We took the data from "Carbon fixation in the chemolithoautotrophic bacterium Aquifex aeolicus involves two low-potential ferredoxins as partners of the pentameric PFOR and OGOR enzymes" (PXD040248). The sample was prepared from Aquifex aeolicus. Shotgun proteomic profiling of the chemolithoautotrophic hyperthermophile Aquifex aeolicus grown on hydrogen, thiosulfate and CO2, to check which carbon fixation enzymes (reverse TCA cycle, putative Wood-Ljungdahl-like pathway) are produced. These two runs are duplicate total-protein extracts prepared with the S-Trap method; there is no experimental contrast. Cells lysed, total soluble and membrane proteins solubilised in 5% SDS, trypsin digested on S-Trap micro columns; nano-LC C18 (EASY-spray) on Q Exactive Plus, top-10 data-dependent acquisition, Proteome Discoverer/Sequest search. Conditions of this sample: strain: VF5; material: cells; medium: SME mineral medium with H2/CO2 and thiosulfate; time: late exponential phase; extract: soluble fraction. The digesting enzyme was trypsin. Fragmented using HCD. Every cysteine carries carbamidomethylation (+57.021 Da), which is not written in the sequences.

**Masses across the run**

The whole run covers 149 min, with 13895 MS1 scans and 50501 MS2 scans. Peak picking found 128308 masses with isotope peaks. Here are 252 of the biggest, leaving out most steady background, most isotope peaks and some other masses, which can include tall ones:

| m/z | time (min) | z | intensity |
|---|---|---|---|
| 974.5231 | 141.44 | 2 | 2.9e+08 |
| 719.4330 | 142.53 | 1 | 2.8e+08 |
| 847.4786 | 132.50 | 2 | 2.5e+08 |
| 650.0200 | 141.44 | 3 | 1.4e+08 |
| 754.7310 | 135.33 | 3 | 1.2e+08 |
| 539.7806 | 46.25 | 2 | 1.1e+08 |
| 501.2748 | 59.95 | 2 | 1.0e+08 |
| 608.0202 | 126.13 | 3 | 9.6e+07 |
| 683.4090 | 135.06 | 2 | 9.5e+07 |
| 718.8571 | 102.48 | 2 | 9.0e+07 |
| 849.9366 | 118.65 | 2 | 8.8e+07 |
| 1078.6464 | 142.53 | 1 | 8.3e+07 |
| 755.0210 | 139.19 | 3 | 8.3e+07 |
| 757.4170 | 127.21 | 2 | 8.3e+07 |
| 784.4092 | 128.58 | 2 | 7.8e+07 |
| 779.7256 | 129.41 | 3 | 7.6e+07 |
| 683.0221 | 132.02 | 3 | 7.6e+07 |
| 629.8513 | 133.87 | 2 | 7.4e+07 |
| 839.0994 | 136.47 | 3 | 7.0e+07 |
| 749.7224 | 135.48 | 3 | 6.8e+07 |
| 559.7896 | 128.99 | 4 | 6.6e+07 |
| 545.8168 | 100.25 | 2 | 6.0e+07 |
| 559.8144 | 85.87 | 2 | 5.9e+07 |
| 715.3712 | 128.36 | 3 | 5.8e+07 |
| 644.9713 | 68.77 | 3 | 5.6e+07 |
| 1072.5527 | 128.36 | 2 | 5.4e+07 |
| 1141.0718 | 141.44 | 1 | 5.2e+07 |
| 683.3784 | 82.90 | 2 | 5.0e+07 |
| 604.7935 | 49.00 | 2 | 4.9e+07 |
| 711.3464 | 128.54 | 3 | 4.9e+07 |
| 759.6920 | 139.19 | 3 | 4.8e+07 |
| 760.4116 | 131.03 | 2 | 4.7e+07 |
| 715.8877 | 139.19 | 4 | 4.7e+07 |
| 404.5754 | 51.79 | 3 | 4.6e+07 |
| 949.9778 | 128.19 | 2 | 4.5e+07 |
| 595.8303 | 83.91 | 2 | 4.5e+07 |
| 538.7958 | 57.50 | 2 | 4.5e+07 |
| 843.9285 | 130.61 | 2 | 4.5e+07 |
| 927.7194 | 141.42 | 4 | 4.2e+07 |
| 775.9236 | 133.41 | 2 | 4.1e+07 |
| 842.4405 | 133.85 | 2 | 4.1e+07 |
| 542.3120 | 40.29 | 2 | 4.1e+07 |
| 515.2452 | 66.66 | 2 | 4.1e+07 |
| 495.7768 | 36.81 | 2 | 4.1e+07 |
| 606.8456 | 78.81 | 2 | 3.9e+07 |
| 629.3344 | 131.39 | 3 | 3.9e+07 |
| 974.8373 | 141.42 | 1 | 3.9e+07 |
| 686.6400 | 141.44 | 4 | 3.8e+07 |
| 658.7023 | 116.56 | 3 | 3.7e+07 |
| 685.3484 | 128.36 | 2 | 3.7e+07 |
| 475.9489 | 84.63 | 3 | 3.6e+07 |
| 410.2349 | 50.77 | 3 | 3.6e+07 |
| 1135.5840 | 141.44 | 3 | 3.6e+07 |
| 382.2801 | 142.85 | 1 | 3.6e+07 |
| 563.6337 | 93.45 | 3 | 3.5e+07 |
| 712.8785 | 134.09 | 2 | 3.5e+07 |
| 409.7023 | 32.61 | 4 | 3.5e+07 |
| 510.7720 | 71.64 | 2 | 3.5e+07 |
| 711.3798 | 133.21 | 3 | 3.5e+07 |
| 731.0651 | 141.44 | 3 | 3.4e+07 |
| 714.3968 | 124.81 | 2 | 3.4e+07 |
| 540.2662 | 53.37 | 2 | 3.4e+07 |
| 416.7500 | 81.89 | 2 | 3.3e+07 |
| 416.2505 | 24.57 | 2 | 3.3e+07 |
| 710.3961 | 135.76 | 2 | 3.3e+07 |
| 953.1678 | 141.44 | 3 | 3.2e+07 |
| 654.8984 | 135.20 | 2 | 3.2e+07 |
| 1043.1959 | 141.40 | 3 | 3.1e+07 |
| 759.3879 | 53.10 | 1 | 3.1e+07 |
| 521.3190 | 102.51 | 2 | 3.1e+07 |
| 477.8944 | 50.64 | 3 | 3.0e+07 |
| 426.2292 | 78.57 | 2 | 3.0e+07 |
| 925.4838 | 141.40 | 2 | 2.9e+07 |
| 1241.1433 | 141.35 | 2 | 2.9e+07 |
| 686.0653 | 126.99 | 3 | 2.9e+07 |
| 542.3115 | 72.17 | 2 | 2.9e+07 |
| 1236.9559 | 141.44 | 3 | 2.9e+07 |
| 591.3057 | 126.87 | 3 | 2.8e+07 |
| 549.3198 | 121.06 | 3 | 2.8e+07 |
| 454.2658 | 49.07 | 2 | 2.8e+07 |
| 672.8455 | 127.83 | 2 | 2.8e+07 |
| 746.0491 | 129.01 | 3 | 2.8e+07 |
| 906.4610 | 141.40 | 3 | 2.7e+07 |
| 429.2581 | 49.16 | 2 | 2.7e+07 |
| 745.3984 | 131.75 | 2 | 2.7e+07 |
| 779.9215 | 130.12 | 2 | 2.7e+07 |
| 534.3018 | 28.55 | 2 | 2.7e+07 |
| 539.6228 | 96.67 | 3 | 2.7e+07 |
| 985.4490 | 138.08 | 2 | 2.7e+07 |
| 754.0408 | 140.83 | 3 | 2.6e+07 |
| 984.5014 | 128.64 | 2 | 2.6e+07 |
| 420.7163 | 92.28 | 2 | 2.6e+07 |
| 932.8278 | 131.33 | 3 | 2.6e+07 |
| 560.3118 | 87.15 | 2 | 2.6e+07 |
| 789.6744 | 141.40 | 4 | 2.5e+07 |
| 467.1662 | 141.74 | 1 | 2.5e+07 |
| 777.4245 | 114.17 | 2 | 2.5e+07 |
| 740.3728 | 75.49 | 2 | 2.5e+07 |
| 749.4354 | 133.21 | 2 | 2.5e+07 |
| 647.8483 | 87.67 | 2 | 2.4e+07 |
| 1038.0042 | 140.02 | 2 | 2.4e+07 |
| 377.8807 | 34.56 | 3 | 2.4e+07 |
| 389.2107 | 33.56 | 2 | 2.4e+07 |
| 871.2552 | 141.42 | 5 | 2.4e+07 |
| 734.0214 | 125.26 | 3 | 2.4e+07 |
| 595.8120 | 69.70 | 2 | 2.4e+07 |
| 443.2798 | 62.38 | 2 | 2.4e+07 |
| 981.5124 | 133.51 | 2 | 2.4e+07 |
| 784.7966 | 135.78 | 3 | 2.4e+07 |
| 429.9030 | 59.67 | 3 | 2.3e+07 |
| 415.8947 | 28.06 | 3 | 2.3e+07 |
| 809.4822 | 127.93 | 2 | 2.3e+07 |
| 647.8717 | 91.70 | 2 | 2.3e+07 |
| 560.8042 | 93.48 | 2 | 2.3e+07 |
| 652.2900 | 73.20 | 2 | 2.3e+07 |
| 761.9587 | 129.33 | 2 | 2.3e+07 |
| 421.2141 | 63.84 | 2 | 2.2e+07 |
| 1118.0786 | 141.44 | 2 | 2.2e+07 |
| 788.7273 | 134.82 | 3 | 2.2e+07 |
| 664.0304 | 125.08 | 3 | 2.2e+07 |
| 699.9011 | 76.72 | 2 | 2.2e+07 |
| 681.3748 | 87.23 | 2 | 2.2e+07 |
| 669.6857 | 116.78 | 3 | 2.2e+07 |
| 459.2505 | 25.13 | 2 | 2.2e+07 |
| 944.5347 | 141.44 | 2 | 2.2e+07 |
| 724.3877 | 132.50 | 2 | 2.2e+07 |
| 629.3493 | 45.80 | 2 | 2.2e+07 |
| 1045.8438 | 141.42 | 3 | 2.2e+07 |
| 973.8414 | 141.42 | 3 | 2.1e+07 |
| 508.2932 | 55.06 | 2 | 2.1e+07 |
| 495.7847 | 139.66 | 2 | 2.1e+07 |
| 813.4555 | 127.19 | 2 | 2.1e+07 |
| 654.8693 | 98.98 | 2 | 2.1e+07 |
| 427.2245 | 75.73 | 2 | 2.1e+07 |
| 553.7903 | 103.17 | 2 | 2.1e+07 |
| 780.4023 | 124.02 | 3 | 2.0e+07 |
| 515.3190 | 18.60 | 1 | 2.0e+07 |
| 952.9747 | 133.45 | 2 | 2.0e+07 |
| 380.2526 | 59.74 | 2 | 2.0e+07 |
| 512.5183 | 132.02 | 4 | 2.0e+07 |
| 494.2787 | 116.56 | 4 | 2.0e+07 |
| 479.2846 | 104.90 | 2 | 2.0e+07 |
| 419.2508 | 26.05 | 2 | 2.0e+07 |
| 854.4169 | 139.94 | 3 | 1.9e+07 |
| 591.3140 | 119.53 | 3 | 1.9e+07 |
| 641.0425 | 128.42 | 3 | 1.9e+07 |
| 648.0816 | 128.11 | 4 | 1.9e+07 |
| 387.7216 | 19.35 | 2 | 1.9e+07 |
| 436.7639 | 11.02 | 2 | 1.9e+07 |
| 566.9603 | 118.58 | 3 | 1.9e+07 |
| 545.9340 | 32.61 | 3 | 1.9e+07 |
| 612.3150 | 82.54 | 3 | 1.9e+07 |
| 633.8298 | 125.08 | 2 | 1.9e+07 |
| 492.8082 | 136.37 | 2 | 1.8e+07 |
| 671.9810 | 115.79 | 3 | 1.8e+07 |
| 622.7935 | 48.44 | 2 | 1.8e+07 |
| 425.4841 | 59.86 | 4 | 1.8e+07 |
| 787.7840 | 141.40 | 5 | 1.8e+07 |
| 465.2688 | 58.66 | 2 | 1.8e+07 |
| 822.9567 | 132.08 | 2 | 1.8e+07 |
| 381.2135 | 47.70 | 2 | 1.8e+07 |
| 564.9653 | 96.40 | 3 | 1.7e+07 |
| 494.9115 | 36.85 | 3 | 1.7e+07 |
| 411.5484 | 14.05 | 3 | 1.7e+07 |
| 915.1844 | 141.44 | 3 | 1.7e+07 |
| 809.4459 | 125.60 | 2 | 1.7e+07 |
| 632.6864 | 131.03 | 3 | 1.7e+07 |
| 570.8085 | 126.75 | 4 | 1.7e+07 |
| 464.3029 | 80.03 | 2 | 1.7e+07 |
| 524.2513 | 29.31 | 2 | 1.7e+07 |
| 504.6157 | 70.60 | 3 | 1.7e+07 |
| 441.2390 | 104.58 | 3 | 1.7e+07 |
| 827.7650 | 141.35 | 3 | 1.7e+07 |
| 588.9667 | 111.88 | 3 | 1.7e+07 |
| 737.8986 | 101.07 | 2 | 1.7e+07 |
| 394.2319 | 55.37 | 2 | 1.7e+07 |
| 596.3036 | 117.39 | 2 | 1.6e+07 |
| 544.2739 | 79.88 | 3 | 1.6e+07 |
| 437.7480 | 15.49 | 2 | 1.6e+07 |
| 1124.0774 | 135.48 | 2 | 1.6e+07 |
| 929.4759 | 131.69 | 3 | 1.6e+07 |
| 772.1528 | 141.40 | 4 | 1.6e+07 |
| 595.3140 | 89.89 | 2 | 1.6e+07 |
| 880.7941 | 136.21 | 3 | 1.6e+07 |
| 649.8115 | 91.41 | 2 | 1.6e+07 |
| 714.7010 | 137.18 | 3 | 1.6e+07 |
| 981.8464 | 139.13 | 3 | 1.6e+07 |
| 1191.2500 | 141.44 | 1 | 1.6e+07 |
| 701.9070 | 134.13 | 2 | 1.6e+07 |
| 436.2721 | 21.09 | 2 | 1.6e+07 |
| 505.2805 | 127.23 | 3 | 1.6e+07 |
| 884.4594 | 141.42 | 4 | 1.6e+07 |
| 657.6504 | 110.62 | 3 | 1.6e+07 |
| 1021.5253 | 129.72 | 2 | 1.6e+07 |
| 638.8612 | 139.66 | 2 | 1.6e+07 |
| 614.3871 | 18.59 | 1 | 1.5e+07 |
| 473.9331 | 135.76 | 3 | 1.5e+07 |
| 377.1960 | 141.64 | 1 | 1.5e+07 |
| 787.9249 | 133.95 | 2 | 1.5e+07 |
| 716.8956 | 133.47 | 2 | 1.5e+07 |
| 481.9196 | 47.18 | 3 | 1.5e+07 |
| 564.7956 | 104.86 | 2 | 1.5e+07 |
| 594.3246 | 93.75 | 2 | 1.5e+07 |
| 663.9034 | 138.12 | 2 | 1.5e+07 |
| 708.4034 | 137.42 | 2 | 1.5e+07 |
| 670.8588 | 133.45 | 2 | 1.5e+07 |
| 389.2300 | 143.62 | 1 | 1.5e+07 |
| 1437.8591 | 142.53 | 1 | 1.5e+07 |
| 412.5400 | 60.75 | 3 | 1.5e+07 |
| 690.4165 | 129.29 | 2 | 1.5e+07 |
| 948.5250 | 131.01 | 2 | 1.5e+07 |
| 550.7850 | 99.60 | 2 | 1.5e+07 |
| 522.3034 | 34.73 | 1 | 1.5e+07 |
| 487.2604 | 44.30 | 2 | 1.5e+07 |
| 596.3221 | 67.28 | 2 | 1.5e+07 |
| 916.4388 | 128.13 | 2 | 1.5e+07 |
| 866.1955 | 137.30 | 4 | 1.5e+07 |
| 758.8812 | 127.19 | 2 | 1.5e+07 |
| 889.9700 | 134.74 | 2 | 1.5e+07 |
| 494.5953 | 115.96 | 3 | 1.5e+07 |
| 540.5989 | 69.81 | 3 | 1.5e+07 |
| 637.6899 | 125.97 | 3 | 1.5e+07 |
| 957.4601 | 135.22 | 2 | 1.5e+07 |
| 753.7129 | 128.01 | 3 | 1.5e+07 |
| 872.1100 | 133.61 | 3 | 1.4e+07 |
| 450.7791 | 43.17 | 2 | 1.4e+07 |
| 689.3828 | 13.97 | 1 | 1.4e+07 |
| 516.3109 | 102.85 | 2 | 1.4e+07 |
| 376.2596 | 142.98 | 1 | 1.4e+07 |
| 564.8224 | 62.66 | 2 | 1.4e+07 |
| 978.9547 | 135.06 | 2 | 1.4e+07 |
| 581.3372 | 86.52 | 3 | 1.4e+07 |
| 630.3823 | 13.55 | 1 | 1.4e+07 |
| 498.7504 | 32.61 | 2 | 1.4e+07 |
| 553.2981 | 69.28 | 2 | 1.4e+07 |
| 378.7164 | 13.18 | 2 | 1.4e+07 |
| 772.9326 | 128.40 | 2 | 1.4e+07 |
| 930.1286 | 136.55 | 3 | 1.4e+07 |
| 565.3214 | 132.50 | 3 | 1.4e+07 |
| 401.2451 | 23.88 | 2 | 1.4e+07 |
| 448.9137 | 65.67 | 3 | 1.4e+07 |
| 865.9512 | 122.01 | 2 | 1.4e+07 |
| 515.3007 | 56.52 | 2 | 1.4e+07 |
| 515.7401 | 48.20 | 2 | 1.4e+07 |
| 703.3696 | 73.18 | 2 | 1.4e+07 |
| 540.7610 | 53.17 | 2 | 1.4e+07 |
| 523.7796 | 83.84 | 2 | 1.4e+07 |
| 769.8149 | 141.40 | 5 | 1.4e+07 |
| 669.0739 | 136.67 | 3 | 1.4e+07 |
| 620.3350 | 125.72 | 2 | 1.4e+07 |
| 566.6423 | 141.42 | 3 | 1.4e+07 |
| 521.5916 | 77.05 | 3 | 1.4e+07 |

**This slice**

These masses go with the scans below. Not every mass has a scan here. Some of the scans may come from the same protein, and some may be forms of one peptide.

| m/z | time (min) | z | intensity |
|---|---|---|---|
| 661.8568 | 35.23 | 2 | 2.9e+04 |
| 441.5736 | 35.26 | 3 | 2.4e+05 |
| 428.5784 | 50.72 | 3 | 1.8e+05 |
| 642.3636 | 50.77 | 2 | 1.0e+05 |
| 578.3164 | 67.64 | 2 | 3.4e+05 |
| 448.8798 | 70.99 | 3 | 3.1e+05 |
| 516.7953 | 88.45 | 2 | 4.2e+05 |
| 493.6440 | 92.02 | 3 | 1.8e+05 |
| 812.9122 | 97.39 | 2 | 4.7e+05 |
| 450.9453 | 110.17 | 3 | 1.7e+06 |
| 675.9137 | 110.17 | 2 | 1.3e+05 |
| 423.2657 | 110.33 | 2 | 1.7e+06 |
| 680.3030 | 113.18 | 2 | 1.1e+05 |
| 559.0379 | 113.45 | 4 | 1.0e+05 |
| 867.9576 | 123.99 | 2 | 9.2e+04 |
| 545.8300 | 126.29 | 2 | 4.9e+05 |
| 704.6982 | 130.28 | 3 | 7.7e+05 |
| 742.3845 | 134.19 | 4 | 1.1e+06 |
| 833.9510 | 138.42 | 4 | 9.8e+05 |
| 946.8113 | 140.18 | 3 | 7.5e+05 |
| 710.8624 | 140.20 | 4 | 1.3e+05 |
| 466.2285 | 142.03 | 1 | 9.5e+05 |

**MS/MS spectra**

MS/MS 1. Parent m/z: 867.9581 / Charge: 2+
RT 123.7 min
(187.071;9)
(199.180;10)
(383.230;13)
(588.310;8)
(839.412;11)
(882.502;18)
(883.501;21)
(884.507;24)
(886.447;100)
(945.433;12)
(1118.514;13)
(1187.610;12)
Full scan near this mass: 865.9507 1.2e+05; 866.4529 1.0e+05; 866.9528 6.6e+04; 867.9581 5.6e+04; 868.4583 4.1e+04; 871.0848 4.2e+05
Peak labels:
y9 886.447
y12 1187.610
Peptide matches:
#1 SLIFSTSLPPSVCAGAK (confidence 0.60)
#2 other (confidence 0.40)

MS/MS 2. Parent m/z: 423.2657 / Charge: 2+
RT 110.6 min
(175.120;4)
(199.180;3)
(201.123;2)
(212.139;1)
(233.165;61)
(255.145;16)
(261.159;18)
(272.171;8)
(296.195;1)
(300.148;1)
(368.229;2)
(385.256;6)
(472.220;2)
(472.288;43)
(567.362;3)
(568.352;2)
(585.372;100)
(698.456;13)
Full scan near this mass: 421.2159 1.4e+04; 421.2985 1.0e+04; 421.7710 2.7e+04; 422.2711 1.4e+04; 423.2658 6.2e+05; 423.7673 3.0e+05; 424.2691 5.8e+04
Peak labels:
y1 175.120
internal-LS 201.123
a2 233.165
y2-NH3 255.145
b2 261.159
y2 272.171
y3-NH3 368.229
y3 385.256
y4 472.288
y5-H2O 567.362
y5 585.372
y6 698.456
Peptide matches:
#1 FLLSLPR (confidence 0.99)

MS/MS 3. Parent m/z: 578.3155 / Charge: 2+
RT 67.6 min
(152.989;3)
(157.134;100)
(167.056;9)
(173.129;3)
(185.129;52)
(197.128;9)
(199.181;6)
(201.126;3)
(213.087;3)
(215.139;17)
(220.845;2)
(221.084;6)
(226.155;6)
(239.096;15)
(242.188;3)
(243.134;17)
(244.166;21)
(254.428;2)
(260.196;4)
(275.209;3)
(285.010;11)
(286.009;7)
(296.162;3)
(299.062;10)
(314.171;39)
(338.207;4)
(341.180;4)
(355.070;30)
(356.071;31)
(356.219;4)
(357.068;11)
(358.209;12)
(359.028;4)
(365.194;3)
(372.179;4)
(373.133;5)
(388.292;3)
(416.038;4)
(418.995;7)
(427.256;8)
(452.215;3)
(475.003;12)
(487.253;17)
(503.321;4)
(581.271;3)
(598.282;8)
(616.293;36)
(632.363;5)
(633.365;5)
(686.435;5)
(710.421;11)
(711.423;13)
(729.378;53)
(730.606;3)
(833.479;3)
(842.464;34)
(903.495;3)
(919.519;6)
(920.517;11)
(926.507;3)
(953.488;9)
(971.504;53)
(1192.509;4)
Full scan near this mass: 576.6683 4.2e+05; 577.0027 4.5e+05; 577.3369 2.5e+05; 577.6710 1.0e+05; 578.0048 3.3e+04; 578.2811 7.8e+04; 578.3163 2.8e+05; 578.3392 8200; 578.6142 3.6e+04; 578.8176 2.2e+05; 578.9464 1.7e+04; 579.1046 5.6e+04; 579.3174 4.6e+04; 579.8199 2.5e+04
Peak labels:
a2 157.134
b2 185.129
internal-IE-CO 215.139
y2-H2O 226.155
internal-IE 243.134
y2 244.166
b3-H2O 296.162
b3 314.171
internal-IEI-H2O 338.207
y3-NH3 341.180
internal-IEI 356.219
y3 358.209
y6++ 365.194
internal-IEE 372.179
internal-EEN 373.133
b4 427.256
y4 487.253
y5-H2O 598.282
y5 616.293
y6 729.378
y7 842.464
y8-H2O 953.488
y8 971.504
Peptide matches:
#1 AIEIIEENPK (confidence 0.99)

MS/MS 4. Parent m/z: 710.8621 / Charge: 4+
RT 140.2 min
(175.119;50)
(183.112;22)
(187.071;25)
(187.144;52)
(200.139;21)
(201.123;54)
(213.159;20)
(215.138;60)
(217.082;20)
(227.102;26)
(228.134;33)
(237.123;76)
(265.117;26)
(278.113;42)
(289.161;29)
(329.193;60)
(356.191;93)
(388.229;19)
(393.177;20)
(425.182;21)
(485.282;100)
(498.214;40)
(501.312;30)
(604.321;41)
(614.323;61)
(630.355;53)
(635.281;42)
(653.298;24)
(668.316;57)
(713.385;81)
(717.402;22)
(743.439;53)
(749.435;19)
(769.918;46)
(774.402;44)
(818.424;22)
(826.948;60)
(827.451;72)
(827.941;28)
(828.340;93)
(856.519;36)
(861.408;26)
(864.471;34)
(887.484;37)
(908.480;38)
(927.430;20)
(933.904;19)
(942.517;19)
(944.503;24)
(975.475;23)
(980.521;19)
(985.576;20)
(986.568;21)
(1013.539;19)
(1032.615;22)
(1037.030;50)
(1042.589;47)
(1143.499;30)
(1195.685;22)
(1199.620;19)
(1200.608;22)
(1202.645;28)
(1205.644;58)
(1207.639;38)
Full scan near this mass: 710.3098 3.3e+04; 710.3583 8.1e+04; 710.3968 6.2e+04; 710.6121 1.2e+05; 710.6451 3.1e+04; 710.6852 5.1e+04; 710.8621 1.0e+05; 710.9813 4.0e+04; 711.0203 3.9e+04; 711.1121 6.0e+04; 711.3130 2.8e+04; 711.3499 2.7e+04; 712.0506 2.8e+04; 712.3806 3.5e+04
Peak labels:
y1 175.119
a2 201.123
y3 329.193
y7++ 356.191
internal-YNF 425.182
y5 485.282
y6 614.323
b5-H2O 635.281
b5 653.298
y13++ 713.385
y14++ 769.918
y15-NH3++ 818.424
y15++ 826.948
y15++ isotope 827.451
y16++ 908.480
y19++ 1037.030
Peptide matches:
#1 EVYNFIGEAYNLLRPANYPEGVPGR isolated at M+2 (confidence 0.90)

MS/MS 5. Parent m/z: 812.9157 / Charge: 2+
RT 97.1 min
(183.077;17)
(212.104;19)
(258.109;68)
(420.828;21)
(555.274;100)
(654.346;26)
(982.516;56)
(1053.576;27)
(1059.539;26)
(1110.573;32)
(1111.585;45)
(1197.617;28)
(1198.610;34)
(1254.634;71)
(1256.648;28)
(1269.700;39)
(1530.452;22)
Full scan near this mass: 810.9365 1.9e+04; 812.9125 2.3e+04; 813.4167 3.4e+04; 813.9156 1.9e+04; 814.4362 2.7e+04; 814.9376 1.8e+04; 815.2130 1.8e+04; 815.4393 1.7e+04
Peak labels:
b2-H2O 183.077
b3 258.109
y5 555.274
y6 654.346
y9 982.516
y10 1053.576
y11 1110.573
y12 1197.617
y12 isotope 1198.610
y13 1254.634
Peptide matches:
#1 EAGLGSGASQLVSGYTK (confidence 0.99)

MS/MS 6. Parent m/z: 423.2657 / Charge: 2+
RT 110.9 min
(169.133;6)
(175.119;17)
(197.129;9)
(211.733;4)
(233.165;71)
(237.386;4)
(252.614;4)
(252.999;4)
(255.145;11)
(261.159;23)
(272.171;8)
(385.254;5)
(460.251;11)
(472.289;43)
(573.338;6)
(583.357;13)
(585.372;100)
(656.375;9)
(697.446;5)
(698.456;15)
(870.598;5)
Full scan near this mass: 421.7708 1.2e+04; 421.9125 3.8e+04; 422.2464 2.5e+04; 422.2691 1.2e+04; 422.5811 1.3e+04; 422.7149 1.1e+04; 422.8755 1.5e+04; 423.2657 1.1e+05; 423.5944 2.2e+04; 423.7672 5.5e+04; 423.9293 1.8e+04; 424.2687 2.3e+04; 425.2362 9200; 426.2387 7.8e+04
Same precursor as scan 2 and at about the same time. The peaks in common include that scan's b2, y1, y2, y3, y4, y5 and y6.
Peak labels:
y1 175.119
a2 233.165
y2-NH3 255.145
b2 261.159
y2 272.171
y3 385.254
y4 472.289
y5 585.372
y6 698.456
Peptide matches:
#1 FLLSLPR (confidence 0.99)

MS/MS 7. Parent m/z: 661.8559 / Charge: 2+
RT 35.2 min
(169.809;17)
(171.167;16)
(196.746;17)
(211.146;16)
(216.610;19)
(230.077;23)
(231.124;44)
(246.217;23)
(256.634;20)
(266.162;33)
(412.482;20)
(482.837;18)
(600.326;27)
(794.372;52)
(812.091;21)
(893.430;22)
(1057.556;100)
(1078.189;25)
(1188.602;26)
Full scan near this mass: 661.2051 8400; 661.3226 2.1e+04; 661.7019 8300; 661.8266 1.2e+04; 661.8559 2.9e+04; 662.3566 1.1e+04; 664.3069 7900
Peak labels:
b2 266.162
y9 1057.556
Peptide matches:
#1 KHPEVVEESIR (confidence 0.60)
#2 other (confidence 0.40)

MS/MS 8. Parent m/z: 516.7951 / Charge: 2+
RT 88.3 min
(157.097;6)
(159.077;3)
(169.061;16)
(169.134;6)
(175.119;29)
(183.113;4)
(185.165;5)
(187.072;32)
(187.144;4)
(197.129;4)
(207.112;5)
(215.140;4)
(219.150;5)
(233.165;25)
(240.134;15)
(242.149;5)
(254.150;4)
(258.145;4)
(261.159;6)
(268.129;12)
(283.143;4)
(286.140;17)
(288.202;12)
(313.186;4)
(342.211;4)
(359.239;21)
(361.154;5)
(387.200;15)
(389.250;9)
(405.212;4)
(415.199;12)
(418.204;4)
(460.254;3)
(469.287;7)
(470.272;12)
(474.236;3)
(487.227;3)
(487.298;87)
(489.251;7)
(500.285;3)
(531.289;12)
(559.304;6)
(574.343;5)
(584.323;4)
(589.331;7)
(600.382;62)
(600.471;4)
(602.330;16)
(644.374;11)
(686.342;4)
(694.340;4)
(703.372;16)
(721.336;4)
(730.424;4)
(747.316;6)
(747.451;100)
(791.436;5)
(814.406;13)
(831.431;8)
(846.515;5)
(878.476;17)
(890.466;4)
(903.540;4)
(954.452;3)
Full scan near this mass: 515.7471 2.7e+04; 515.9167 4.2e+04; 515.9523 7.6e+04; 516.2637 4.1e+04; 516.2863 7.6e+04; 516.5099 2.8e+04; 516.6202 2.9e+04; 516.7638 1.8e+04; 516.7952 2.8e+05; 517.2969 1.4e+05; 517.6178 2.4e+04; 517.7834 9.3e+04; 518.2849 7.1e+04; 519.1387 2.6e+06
Peak labels:
internal-GV 157.097
a2 159.077
b2-H2O 169.061
y1 175.119
b2 187.072
internal-FI-CO 233.165
internal-IQ 242.149
a3 258.145
internal-FI 261.159
b3-H2O 268.129
b3 286.140
y2 288.202
internal-IQA 313.186
y3-NH3 342.211
y3 359.239
b4-H2O 415.199
internal-FIQA 460.254
y4-H2O 469.287
y4-NH3 470.272
y4 487.298
y5 600.382
y6-NH3 730.424
y6 747.451
y7 846.515
y8 903.540
Peptide matches:
#1 EGVFIQAIR (confidence 0.99)
Probable second peptide in the scan: KLSCILQNAETIR [z=3] - y3 389.250, b4 489.251, y5 589.331, b5 602.330, y6 703.372, y7 831.431

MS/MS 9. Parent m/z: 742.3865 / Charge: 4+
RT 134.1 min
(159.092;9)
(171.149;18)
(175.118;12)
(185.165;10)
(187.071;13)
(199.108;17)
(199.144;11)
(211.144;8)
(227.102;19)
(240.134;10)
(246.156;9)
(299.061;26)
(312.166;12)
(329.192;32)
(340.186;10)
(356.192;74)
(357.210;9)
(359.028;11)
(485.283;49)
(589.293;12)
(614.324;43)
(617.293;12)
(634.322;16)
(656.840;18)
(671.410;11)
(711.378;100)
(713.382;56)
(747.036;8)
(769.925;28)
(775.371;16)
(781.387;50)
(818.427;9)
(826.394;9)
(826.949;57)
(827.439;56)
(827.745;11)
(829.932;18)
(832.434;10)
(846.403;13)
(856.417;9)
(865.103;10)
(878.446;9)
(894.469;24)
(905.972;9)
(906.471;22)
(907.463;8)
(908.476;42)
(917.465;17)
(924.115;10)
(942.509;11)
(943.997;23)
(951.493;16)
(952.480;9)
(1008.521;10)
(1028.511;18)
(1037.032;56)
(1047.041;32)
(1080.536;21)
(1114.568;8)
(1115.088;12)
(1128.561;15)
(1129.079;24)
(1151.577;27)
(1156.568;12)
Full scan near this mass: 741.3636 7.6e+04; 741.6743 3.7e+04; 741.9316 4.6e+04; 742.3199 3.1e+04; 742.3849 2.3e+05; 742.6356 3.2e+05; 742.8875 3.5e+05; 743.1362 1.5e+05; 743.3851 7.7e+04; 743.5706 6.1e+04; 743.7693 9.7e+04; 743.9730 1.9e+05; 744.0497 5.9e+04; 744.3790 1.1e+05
Peak labels:
y1 175.118
internal-GE 187.071
internal-PE-CO 199.108
internal-PE 227.102
b2-H2O 240.134
y3-NH3 312.166
y3 329.192
b3-NH3 340.186
y7++ 356.192
b3 357.210
y5 485.283
y6 614.324
b5-NH3 617.293
b5 634.322
y12++ 656.840
y7 711.378
y13++ 713.382
y14++ 769.925
b6 781.387
y15-NH3++ 818.427
y15++ 826.949
b7 894.469
b15++ 905.972
y16++ 908.476
y17++ 943.997
b8 951.493
y18++ 1008.521
y19-NH3++ 1028.511
y19++ 1037.032
b18++ 1047.041
b9 1080.536
b10 1151.577
y11 1156.568
Peptide matches:
#1 KEVYNFIGEAYNLLRPANYPEGVPGR (confidence 0.99)

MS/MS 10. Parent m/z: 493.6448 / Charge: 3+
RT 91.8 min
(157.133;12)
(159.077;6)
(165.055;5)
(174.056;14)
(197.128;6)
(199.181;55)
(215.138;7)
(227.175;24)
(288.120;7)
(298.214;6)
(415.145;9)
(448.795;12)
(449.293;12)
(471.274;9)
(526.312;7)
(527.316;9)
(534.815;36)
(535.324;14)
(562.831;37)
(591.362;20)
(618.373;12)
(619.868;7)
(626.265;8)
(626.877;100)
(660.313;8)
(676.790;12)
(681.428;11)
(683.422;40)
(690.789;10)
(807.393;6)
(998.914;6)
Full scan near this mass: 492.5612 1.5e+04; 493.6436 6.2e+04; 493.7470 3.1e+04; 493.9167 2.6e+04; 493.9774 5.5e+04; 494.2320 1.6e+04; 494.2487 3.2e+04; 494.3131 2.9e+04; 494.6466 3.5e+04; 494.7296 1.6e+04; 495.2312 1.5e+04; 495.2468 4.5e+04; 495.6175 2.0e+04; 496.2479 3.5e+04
Peak labels:
a2 199.181
b2 227.175
b3 298.214
y8++ 448.795
y8++ isotope 449.293
y10-NH3++ 526.312
y10++ 534.815
y11++ 591.362
y12-NH3++ 618.373
y12++ 626.877
y13++ 683.422
Peptide matches:
#1 ILAIGDIIGRPGRK (confidence 0.90)

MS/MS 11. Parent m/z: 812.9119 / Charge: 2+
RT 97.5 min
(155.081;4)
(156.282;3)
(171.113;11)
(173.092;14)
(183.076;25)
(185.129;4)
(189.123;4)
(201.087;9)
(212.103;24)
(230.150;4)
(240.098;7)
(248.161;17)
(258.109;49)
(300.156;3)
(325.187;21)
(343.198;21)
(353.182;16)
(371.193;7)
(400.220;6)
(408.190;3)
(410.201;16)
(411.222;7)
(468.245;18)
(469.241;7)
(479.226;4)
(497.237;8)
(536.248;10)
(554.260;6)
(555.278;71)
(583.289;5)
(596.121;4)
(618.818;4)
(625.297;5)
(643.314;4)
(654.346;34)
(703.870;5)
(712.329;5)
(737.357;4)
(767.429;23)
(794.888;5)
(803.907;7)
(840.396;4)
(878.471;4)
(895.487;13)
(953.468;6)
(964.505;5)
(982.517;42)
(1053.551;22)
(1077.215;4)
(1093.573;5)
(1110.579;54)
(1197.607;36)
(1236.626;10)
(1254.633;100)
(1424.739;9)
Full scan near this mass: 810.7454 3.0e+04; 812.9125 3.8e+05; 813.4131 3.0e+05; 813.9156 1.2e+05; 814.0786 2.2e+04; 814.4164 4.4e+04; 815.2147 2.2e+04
Same precursor as scan 5 and at about the same time. Recurring here: scan 5's b3, y5, y6, y9, y11, y12 and y13.
Peak labels:
internal-GL 171.113
a2 173.092
b2-H2O 183.076
b2 201.087
y2-H2O 230.150
b3-H2O 240.098
y2 248.161
b3 258.109
a4 343.198
b4-H2O 353.182
b4 371.193
internal-ASQL 400.220
b5-H2O 410.201
y3 411.222
y4 468.245
b6-H2O 497.237
b7-H2O 554.260
y5 555.278
y13-H2O++ 618.818
b8-H2O 625.297
y6 654.346
y15-H2O++ 703.870
b9-H2O 712.329
y7 767.429
prec-H2O++ 803.907
y8 895.487
b11-H2O 953.468
y9-H2O 964.505
y9 982.517
y10 1053.551
y11 1110.579
y12 1197.607
y13-H2O 1236.626
y13 1254.633
y15 1424.739
Peptide matches:
#1 EAGLGSGASQLVSGYTK (confidence 0.99)

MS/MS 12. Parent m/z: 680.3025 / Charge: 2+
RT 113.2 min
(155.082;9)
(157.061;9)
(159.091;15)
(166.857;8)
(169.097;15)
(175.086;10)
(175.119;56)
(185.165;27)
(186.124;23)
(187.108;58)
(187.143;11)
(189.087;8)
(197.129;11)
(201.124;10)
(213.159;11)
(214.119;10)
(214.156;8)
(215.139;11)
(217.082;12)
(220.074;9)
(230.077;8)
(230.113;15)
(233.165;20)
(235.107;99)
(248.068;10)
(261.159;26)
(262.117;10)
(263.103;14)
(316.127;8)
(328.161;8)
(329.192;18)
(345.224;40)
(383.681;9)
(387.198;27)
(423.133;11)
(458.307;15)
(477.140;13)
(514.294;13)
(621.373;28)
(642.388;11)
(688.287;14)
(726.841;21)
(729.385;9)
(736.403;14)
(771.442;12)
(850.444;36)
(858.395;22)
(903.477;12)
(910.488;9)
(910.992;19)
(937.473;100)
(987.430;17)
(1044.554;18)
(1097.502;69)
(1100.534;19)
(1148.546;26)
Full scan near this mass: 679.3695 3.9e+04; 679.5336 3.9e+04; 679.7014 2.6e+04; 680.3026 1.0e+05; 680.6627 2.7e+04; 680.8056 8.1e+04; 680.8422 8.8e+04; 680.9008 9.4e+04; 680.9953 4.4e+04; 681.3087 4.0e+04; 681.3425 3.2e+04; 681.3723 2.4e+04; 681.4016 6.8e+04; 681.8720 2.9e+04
Peak labels:
y1 175.119
internal-CS-CO 220.074
internal-ND 230.077
a2 235.107
internal-CS 248.068
b2 263.103
y3 345.224
b3 423.133
y4 458.307
internal-CSND 477.140
y5 621.373
y6 736.403
y7 850.444
y8 937.473
y9 1097.502
Peptide matches:
#1 DFCSNDYLGLR (confidence 0.99)

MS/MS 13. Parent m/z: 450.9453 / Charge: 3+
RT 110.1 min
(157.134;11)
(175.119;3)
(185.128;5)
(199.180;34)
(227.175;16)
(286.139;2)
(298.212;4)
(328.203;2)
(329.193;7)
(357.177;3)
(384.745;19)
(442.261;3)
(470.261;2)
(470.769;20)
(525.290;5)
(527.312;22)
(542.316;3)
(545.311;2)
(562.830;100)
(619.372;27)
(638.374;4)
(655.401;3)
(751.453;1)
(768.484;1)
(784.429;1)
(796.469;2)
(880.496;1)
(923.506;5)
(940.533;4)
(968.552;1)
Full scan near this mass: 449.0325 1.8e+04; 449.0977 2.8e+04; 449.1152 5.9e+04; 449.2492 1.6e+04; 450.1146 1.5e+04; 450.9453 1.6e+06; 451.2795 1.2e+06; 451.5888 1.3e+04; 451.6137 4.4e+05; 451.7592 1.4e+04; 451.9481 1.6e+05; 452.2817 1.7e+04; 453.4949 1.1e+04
Relative to scan 10, the neutral mass is about 128.10 Da lighter. Recurring here: scan 10's b2 and b3. Moved by the same mass, divided by the ion's charge: scan 10's y8++ to 384.745 (y7++ here), y10++ to 470.769 (y9++ here), y11++ to 527.312 (y10++ here), y12++ to 562.830 (y11++ here), y13++ to 619.372 (y12++ here).
Peak labels:
internal-LA-CO 157.134
y1 175.119
internal-LA 185.128
a2 199.180
b2 227.175
internal-IGD 286.139
b3 298.212
y6++ 328.203
y3 329.193
internal-AIGD 357.177
y7++ 384.745
y8++ 442.261
y9++ 470.769
y5-NH3 525.290
y10++ 527.312
y5 542.316
y11++ 562.830
y12++ 619.372
y6-NH3 638.374
y6 655.401
y7-NH3 751.453
y7 768.484
y9-NH3 923.506
y9 940.533
Peptide matches:
#1 ILAIGDIIGRPGR (confidence 0.99)

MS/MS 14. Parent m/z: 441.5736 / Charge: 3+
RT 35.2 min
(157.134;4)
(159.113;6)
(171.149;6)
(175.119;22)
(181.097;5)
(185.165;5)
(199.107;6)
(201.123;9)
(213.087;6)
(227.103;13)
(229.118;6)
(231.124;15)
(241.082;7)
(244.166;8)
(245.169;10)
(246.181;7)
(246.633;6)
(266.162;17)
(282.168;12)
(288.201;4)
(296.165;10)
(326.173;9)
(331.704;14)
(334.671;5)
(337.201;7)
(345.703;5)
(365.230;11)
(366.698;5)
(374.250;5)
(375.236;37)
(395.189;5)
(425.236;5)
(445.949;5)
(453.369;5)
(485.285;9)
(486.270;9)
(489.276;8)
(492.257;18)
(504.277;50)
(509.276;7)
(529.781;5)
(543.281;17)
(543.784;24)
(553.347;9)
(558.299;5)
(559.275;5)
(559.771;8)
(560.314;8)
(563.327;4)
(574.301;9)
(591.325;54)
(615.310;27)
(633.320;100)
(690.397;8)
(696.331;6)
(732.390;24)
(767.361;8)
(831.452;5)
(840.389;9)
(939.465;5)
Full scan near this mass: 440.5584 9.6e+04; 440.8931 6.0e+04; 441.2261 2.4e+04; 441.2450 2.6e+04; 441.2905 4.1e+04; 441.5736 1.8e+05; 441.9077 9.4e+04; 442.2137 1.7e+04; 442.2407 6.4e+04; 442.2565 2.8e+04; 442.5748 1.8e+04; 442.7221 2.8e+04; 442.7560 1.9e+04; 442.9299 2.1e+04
Peak labels:
y1 175.119
internal-PE-CO 199.107
internal-SI 201.123
internal-PE 227.103
internal-EV 229.118
b4++ 246.633
b2 266.162
y2 288.201
b5++ 296.165
internal-PEV 326.173
b6++ 345.703
y6++ 366.698
y3 375.236
internal-PEVV 425.236
y4-H2O 486.270
b4 492.257
y4 504.277
a5 563.327
b5-NH3 574.301
b5 591.325
y5-H2O 615.310
y5 633.320
b6 690.397
y6 732.390
y7 831.452
Peptide matches:
#1 KHPEVVEESIR (confidence 0.99)

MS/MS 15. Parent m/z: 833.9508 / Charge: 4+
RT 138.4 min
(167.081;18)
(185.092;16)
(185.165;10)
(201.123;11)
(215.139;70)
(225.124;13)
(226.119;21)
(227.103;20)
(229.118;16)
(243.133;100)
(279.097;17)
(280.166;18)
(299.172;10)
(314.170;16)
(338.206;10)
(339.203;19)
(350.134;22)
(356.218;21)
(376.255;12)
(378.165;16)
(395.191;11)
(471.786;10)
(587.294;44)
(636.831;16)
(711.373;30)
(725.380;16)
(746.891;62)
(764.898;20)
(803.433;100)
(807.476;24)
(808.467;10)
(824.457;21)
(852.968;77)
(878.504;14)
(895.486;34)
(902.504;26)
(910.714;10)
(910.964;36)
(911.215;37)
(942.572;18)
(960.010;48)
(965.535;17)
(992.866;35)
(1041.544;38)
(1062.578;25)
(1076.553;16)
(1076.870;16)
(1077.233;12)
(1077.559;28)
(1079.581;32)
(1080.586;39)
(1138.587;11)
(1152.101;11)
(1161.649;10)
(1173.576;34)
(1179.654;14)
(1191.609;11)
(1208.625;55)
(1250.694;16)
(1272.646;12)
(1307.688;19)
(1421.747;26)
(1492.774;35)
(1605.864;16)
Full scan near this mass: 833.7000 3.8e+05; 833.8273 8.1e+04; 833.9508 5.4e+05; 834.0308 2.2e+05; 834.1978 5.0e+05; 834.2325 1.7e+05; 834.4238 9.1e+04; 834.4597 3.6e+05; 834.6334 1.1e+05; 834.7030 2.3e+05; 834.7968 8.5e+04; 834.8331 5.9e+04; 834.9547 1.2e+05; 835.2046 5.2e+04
Peak labels:
internal-EV-CO 201.123
a2 215.139
b2-H2O 225.124
internal-PQ 226.119
internal-EV 229.118
b2 243.133
internal-YD 279.097
internal-IAN 299.172
internal-DVV 314.170
b3-H2O 338.206
internal-LPQ 339.203
internal-AYD 350.134
b3 356.218
y3 376.255
internal-YDV 378.165
y14++ 711.373
internal-PQLKEE 725.380
y15++ 746.891
b13++ 764.898
y16++ 803.433
y8 807.476
y17++ 852.968
y9 878.504
y18++ 902.504
y19++ 960.010
y10 965.535
y28+++ 992.866
y20++ 1041.544
b19++ 1062.578
y11 1079.581
b9 1080.586
b10-H2O 1161.649
b10 1179.654
y12-NH3 1191.609
y12 1208.625
b11 1250.694
y13 1307.688
y14 1421.747
y15 1492.774
y16 1605.864
Peptide matches:
#1 ELLPQLKEEVAYDVVIANVENSAGGFGITKK isolated at M+1 (confidence 0.99)

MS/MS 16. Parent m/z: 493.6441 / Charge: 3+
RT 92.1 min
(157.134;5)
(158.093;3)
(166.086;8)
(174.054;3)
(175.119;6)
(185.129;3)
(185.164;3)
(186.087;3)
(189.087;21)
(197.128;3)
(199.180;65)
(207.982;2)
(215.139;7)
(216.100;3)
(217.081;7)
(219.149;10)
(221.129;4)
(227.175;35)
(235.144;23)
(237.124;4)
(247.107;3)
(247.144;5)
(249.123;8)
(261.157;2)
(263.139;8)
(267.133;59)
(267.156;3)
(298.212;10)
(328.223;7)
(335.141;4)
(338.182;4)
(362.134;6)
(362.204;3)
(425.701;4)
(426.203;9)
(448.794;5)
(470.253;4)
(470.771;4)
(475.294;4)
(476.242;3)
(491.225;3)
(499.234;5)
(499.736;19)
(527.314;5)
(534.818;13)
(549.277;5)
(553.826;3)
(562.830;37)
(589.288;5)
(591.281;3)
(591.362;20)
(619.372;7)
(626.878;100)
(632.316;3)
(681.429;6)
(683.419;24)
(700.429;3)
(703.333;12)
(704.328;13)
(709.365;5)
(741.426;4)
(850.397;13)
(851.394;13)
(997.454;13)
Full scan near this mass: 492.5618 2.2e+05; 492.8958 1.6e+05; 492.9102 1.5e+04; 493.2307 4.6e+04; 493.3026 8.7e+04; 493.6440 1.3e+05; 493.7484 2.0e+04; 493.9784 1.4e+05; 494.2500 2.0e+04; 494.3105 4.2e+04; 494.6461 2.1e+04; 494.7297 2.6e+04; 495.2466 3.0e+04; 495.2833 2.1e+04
The same precursor as scan 10 and at about the same time. Recurring here: scan 10's b2, b3, y8++, y10++, y11++, y12++ and y13++.
Peak labels:
a2 199.180
b2 227.175
b3 298.212
y8++ 448.794
y10++ 534.818
y11++ 591.362
y12++ 626.878
y13++ 683.419
Peptide matches:
#1 ILAIGDIIGRPGRK (confidence 0.90)

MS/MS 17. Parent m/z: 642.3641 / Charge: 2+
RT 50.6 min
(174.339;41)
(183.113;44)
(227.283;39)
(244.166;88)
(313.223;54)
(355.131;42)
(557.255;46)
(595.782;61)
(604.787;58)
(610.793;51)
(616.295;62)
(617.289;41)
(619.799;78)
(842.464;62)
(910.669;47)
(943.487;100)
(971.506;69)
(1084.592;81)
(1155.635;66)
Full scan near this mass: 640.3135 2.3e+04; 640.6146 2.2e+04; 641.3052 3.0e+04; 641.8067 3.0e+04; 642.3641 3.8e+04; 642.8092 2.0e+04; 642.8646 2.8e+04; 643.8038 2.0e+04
Compared with scan 3, this peptide measures about 128.10 Da heavier. Recurring here: scan 3's y2, y5, y7 and y8. Moved by the same mass: that scan's b2 to 313.223 (b3 here).
Peak labels:
b2-NH3 183.113
y2 244.166
b3 313.223
y5 616.295
y7 842.464
y8 971.506
y9 1084.592
y10 1155.635
Peptide matches:
#1 KAIEIIEENPK (confidence 0.99)

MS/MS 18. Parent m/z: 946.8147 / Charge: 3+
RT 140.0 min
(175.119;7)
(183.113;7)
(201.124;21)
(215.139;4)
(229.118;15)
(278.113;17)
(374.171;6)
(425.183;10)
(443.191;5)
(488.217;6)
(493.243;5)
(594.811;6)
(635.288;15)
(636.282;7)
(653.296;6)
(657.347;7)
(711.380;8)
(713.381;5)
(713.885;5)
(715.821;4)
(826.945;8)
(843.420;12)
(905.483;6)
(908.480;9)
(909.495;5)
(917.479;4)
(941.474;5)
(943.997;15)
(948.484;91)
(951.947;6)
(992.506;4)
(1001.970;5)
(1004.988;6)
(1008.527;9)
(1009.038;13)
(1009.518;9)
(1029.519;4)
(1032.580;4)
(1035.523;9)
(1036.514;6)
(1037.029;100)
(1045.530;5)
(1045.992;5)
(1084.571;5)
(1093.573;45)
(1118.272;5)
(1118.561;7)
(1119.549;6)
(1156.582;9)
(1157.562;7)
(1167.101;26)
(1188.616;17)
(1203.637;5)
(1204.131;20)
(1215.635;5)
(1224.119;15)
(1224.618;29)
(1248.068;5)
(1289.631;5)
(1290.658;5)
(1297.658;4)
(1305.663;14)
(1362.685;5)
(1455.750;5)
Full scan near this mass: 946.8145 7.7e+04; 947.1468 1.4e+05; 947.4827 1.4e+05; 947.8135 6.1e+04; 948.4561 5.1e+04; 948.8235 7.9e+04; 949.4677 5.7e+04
Compared with scan 9, this peptide measures about 128.09 Da lighter. The peaks in common include that scan's y7, y11, y13++, y15++, y16++, y17++, y18++ and y19++. Shifted by that mass: scan 9's b3 to 229.118 (b2 here), b6 to 653.296 (b5 here).
Peak labels:
y1 175.119
a2 201.124
b2 229.118
internal-YN 278.113
b3-H2O 374.171
internal-YNF 425.183
b4-H2O 488.217
b5-H2O 635.288
b5 653.296
y7 711.380
y13++ 713.381
y13++ isotope 713.885
y15++ 826.945
y16++ 908.480
y17++ 943.997
y18++ 1008.527
y18++ isotope 1009.038
y19++ 1037.029
y20-H2O++ 1084.571
y20++ 1093.573
y11 1156.582
y21++ 1167.101
y22++ 1224.119
y22++ isotope 1224.618
y23++ 1305.663
Peptide matches:
#1 EVYNFIGEAYNLLRPANYPEGVPGR (confidence 0.99)

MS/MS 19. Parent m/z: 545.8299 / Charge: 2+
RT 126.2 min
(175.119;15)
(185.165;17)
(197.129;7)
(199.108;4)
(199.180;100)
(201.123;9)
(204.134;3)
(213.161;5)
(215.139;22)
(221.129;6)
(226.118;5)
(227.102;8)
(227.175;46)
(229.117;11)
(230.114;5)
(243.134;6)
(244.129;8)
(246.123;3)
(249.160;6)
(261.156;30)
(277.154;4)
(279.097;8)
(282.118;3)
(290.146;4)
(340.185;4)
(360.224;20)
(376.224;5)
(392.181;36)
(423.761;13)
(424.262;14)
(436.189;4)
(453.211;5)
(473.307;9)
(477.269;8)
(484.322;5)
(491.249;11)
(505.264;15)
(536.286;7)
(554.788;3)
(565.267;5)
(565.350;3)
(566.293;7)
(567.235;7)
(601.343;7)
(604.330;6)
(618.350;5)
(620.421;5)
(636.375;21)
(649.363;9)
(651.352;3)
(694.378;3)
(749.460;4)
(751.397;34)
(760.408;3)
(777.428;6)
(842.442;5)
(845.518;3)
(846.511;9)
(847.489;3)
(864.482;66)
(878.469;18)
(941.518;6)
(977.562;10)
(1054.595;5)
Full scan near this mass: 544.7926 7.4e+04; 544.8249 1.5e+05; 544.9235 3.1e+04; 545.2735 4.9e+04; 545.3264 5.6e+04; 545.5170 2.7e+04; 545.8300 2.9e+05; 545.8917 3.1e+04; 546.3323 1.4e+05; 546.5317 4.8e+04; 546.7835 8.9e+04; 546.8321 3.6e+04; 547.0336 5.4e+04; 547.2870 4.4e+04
Peak labels:
internal-LV-CO 185.165
a2 199.180
internal-ID-CO 201.123
internal-LV 213.161
b2 227.175
internal-ID 229.117
y2-NH3 244.129
internal-YL-CO 249.160
y2 261.156
internal-YL 277.154
internal-DY 279.097
y3 360.224
internal-YLV 376.224
internal-IDY 392.181
y4 473.307
internal-DYLV 491.249
internal-LIDY 505.264
b5 618.350
y5 636.375
y6 751.397
y7 864.482
y8 977.562
Peptide matches:
#1 LLIDYLVNK (confidence 0.99)
Probable second peptide in the scan: SGHPGMPLGASHIVYLLYDR [z=4] - y1 175.119, b3 282.118, y2 290.146, y3 453.211, y4 566.293, b6 567.235, y6 842.442, y8 1054.595

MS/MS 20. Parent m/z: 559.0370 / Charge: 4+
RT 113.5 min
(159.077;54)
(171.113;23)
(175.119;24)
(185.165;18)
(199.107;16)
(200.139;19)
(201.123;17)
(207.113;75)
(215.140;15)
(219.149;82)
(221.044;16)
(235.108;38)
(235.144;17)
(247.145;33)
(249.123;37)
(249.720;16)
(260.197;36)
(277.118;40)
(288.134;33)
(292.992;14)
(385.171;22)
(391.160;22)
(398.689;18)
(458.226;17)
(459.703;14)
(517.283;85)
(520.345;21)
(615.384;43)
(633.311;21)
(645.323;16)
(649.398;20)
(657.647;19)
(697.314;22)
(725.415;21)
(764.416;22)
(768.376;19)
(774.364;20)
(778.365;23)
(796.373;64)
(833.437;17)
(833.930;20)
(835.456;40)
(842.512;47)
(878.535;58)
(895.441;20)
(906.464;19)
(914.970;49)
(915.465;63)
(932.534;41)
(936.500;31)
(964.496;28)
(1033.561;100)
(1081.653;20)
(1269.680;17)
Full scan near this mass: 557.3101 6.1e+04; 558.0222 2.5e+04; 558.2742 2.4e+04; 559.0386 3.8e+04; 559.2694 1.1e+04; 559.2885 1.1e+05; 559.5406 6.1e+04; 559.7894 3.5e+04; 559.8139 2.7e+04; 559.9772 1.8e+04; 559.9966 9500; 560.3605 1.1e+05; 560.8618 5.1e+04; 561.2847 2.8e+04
Peak labels:
b2 159.077
y2 260.197
b3-H2O 288.134
internal-PTAD 385.171
y9++ 517.283
y4 520.345
y5 649.398
y6 764.416
y15++ 833.437
y7 835.456
y16-NH3++ 906.464
y16++ 914.970
y16++ isotope 915.465
y8 936.500
y17++ 964.496
y9 1033.561
y11 1269.680
Peptide matches:
#1 ASFVYGTHTHVPTADEFILK (confidence 0.99)

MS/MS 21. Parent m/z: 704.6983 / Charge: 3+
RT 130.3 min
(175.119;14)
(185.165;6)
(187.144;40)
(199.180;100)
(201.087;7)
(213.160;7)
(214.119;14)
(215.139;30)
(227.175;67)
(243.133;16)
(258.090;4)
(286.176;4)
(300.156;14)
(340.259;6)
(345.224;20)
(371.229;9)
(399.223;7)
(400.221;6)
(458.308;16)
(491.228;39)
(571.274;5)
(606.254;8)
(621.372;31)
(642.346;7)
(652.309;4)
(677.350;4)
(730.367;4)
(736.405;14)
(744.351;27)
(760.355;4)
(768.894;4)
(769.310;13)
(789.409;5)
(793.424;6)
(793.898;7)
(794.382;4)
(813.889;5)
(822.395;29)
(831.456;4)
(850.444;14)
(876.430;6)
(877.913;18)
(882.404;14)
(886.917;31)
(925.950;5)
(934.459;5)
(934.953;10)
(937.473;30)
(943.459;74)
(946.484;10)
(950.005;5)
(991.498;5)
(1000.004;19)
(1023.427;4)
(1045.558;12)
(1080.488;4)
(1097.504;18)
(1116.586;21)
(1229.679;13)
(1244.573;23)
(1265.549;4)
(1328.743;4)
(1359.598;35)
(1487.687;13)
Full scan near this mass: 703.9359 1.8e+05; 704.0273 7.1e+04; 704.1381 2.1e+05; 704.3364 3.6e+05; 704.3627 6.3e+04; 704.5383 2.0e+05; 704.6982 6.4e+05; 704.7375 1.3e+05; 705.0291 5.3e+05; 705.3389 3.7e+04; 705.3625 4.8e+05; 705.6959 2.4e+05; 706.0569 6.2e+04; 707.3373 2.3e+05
Against scan 12, the neutral mass is about 752.48 Da heavier. Shared peaks include scan 12's y1, y3, y4, y5, y6, y7, y8 and y9.
Peak labels:
y1 175.119
a2 199.180
internal-LE-CO 215.139
b2 227.175
internal-LE 243.133
internal-LEG 300.156
b3 340.259
y3 345.224
internal-LEGV 399.223
internal-GVKD 400.221
y4 458.308
y5 621.372
y6 736.405
y12++ 744.351
y14-NH3++ 813.889
y14++ 822.395
y7 850.444
y15-H2O++ 877.913
y15++ 886.917
y16-H2O++ 934.459
y16-NH3++ 934.953
y8 937.473
y16++ 943.459
y17++ 1000.004
y9-NH3 1080.488
y9 1097.504
y10 1244.573
y11 1359.598
y12 1487.687
Peptide matches:
#1 ILLEGVKDFCSNDYLGLR (confidence 0.99)

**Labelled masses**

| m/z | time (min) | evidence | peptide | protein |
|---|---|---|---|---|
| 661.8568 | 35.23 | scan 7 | KHPEVVEESIR (uncertain) | bioF, if the peptide is right |
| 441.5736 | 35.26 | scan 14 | KHPEVVEESIR | bioF |
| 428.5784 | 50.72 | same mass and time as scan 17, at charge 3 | KAIEIIEENPK | bioF |
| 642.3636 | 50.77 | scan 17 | KAIEIIEENPK | bioF |
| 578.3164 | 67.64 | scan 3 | AIEIIEENPK | bioF |
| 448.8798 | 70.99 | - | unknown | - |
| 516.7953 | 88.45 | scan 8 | EGVFIQAIR | bioF |
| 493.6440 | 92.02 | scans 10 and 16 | ILAIGDIIGRPGRK | TIGR00282 family metallophosphoesterase (O67663) |
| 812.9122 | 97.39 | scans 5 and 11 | EAGLGSGASQLVSGYTK | bioF |
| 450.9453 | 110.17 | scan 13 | ILAIGDIIGRPGR | TIGR00282 family metallophosphoesterase (O67663) |
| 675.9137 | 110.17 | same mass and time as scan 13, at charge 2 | ILAIGDIIGRPGR | TIGR00282 family metallophosphoesterase (O67663) |
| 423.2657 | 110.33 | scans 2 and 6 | FLLSLPR | TIGR00282 family metallophosphoesterase (O67663) |
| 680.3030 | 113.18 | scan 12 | DFCSNDYLGLR | bioF |
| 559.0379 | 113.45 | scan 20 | ASFVYGTHTHVPTADEFILK | TIGR00282 family metallophosphoesterase (O67663) |
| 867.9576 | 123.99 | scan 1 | SLIFSTSLPPSVCAGAK (uncertain) | bioF, if the peptide is right |
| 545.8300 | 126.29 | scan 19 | LLIDYLVNK | bioF |
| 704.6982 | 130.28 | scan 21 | ILLEGVKDFCSNDYLGLR | bioF |
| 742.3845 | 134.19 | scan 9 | KEVYNFIGEAYNLLRPANYPEGVPGR | TIGR00282 family metallophosphoesterase (O67663) |
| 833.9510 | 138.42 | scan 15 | ELLPQLKEEVAYDVVIANVENSAGGFGITKK isolated at M+1 | TIGR00282 family metallophosphoesterase (O67663) |
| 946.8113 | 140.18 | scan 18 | EVYNFIGEAYNLLRPANYPEGVPGR | TIGR00282 family metallophosphoesterase (O67663) |
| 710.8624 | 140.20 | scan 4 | EVYNFIGEAYNLLRPANYPEGVPGR isolated at M+2 | TIGR00282 family metallophosphoesterase (O67663) |
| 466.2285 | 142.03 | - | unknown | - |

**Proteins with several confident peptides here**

- Scans 2, 4, 6, 9, 10, 13, 15, 16, 18 and 20: 7 peptides of TIGR00282 family metallophosphoesterase (aq_1794, O67663). These scans cover residues 3-16, 20-50, 73-98, 169-188 and 218-224 of its 260 residues.
- Scans 3, 5, 8, 11, 12, 14, 17, 19 and 21: 8 peptides of Putative 8-amino-7-oxononanoate synthase (bioF, O66875). These scans cover residues 21-49, 53-69, 237-245, 265-275 and 326-334 of its 373 residues. Scans 1 and 7 may belong here too.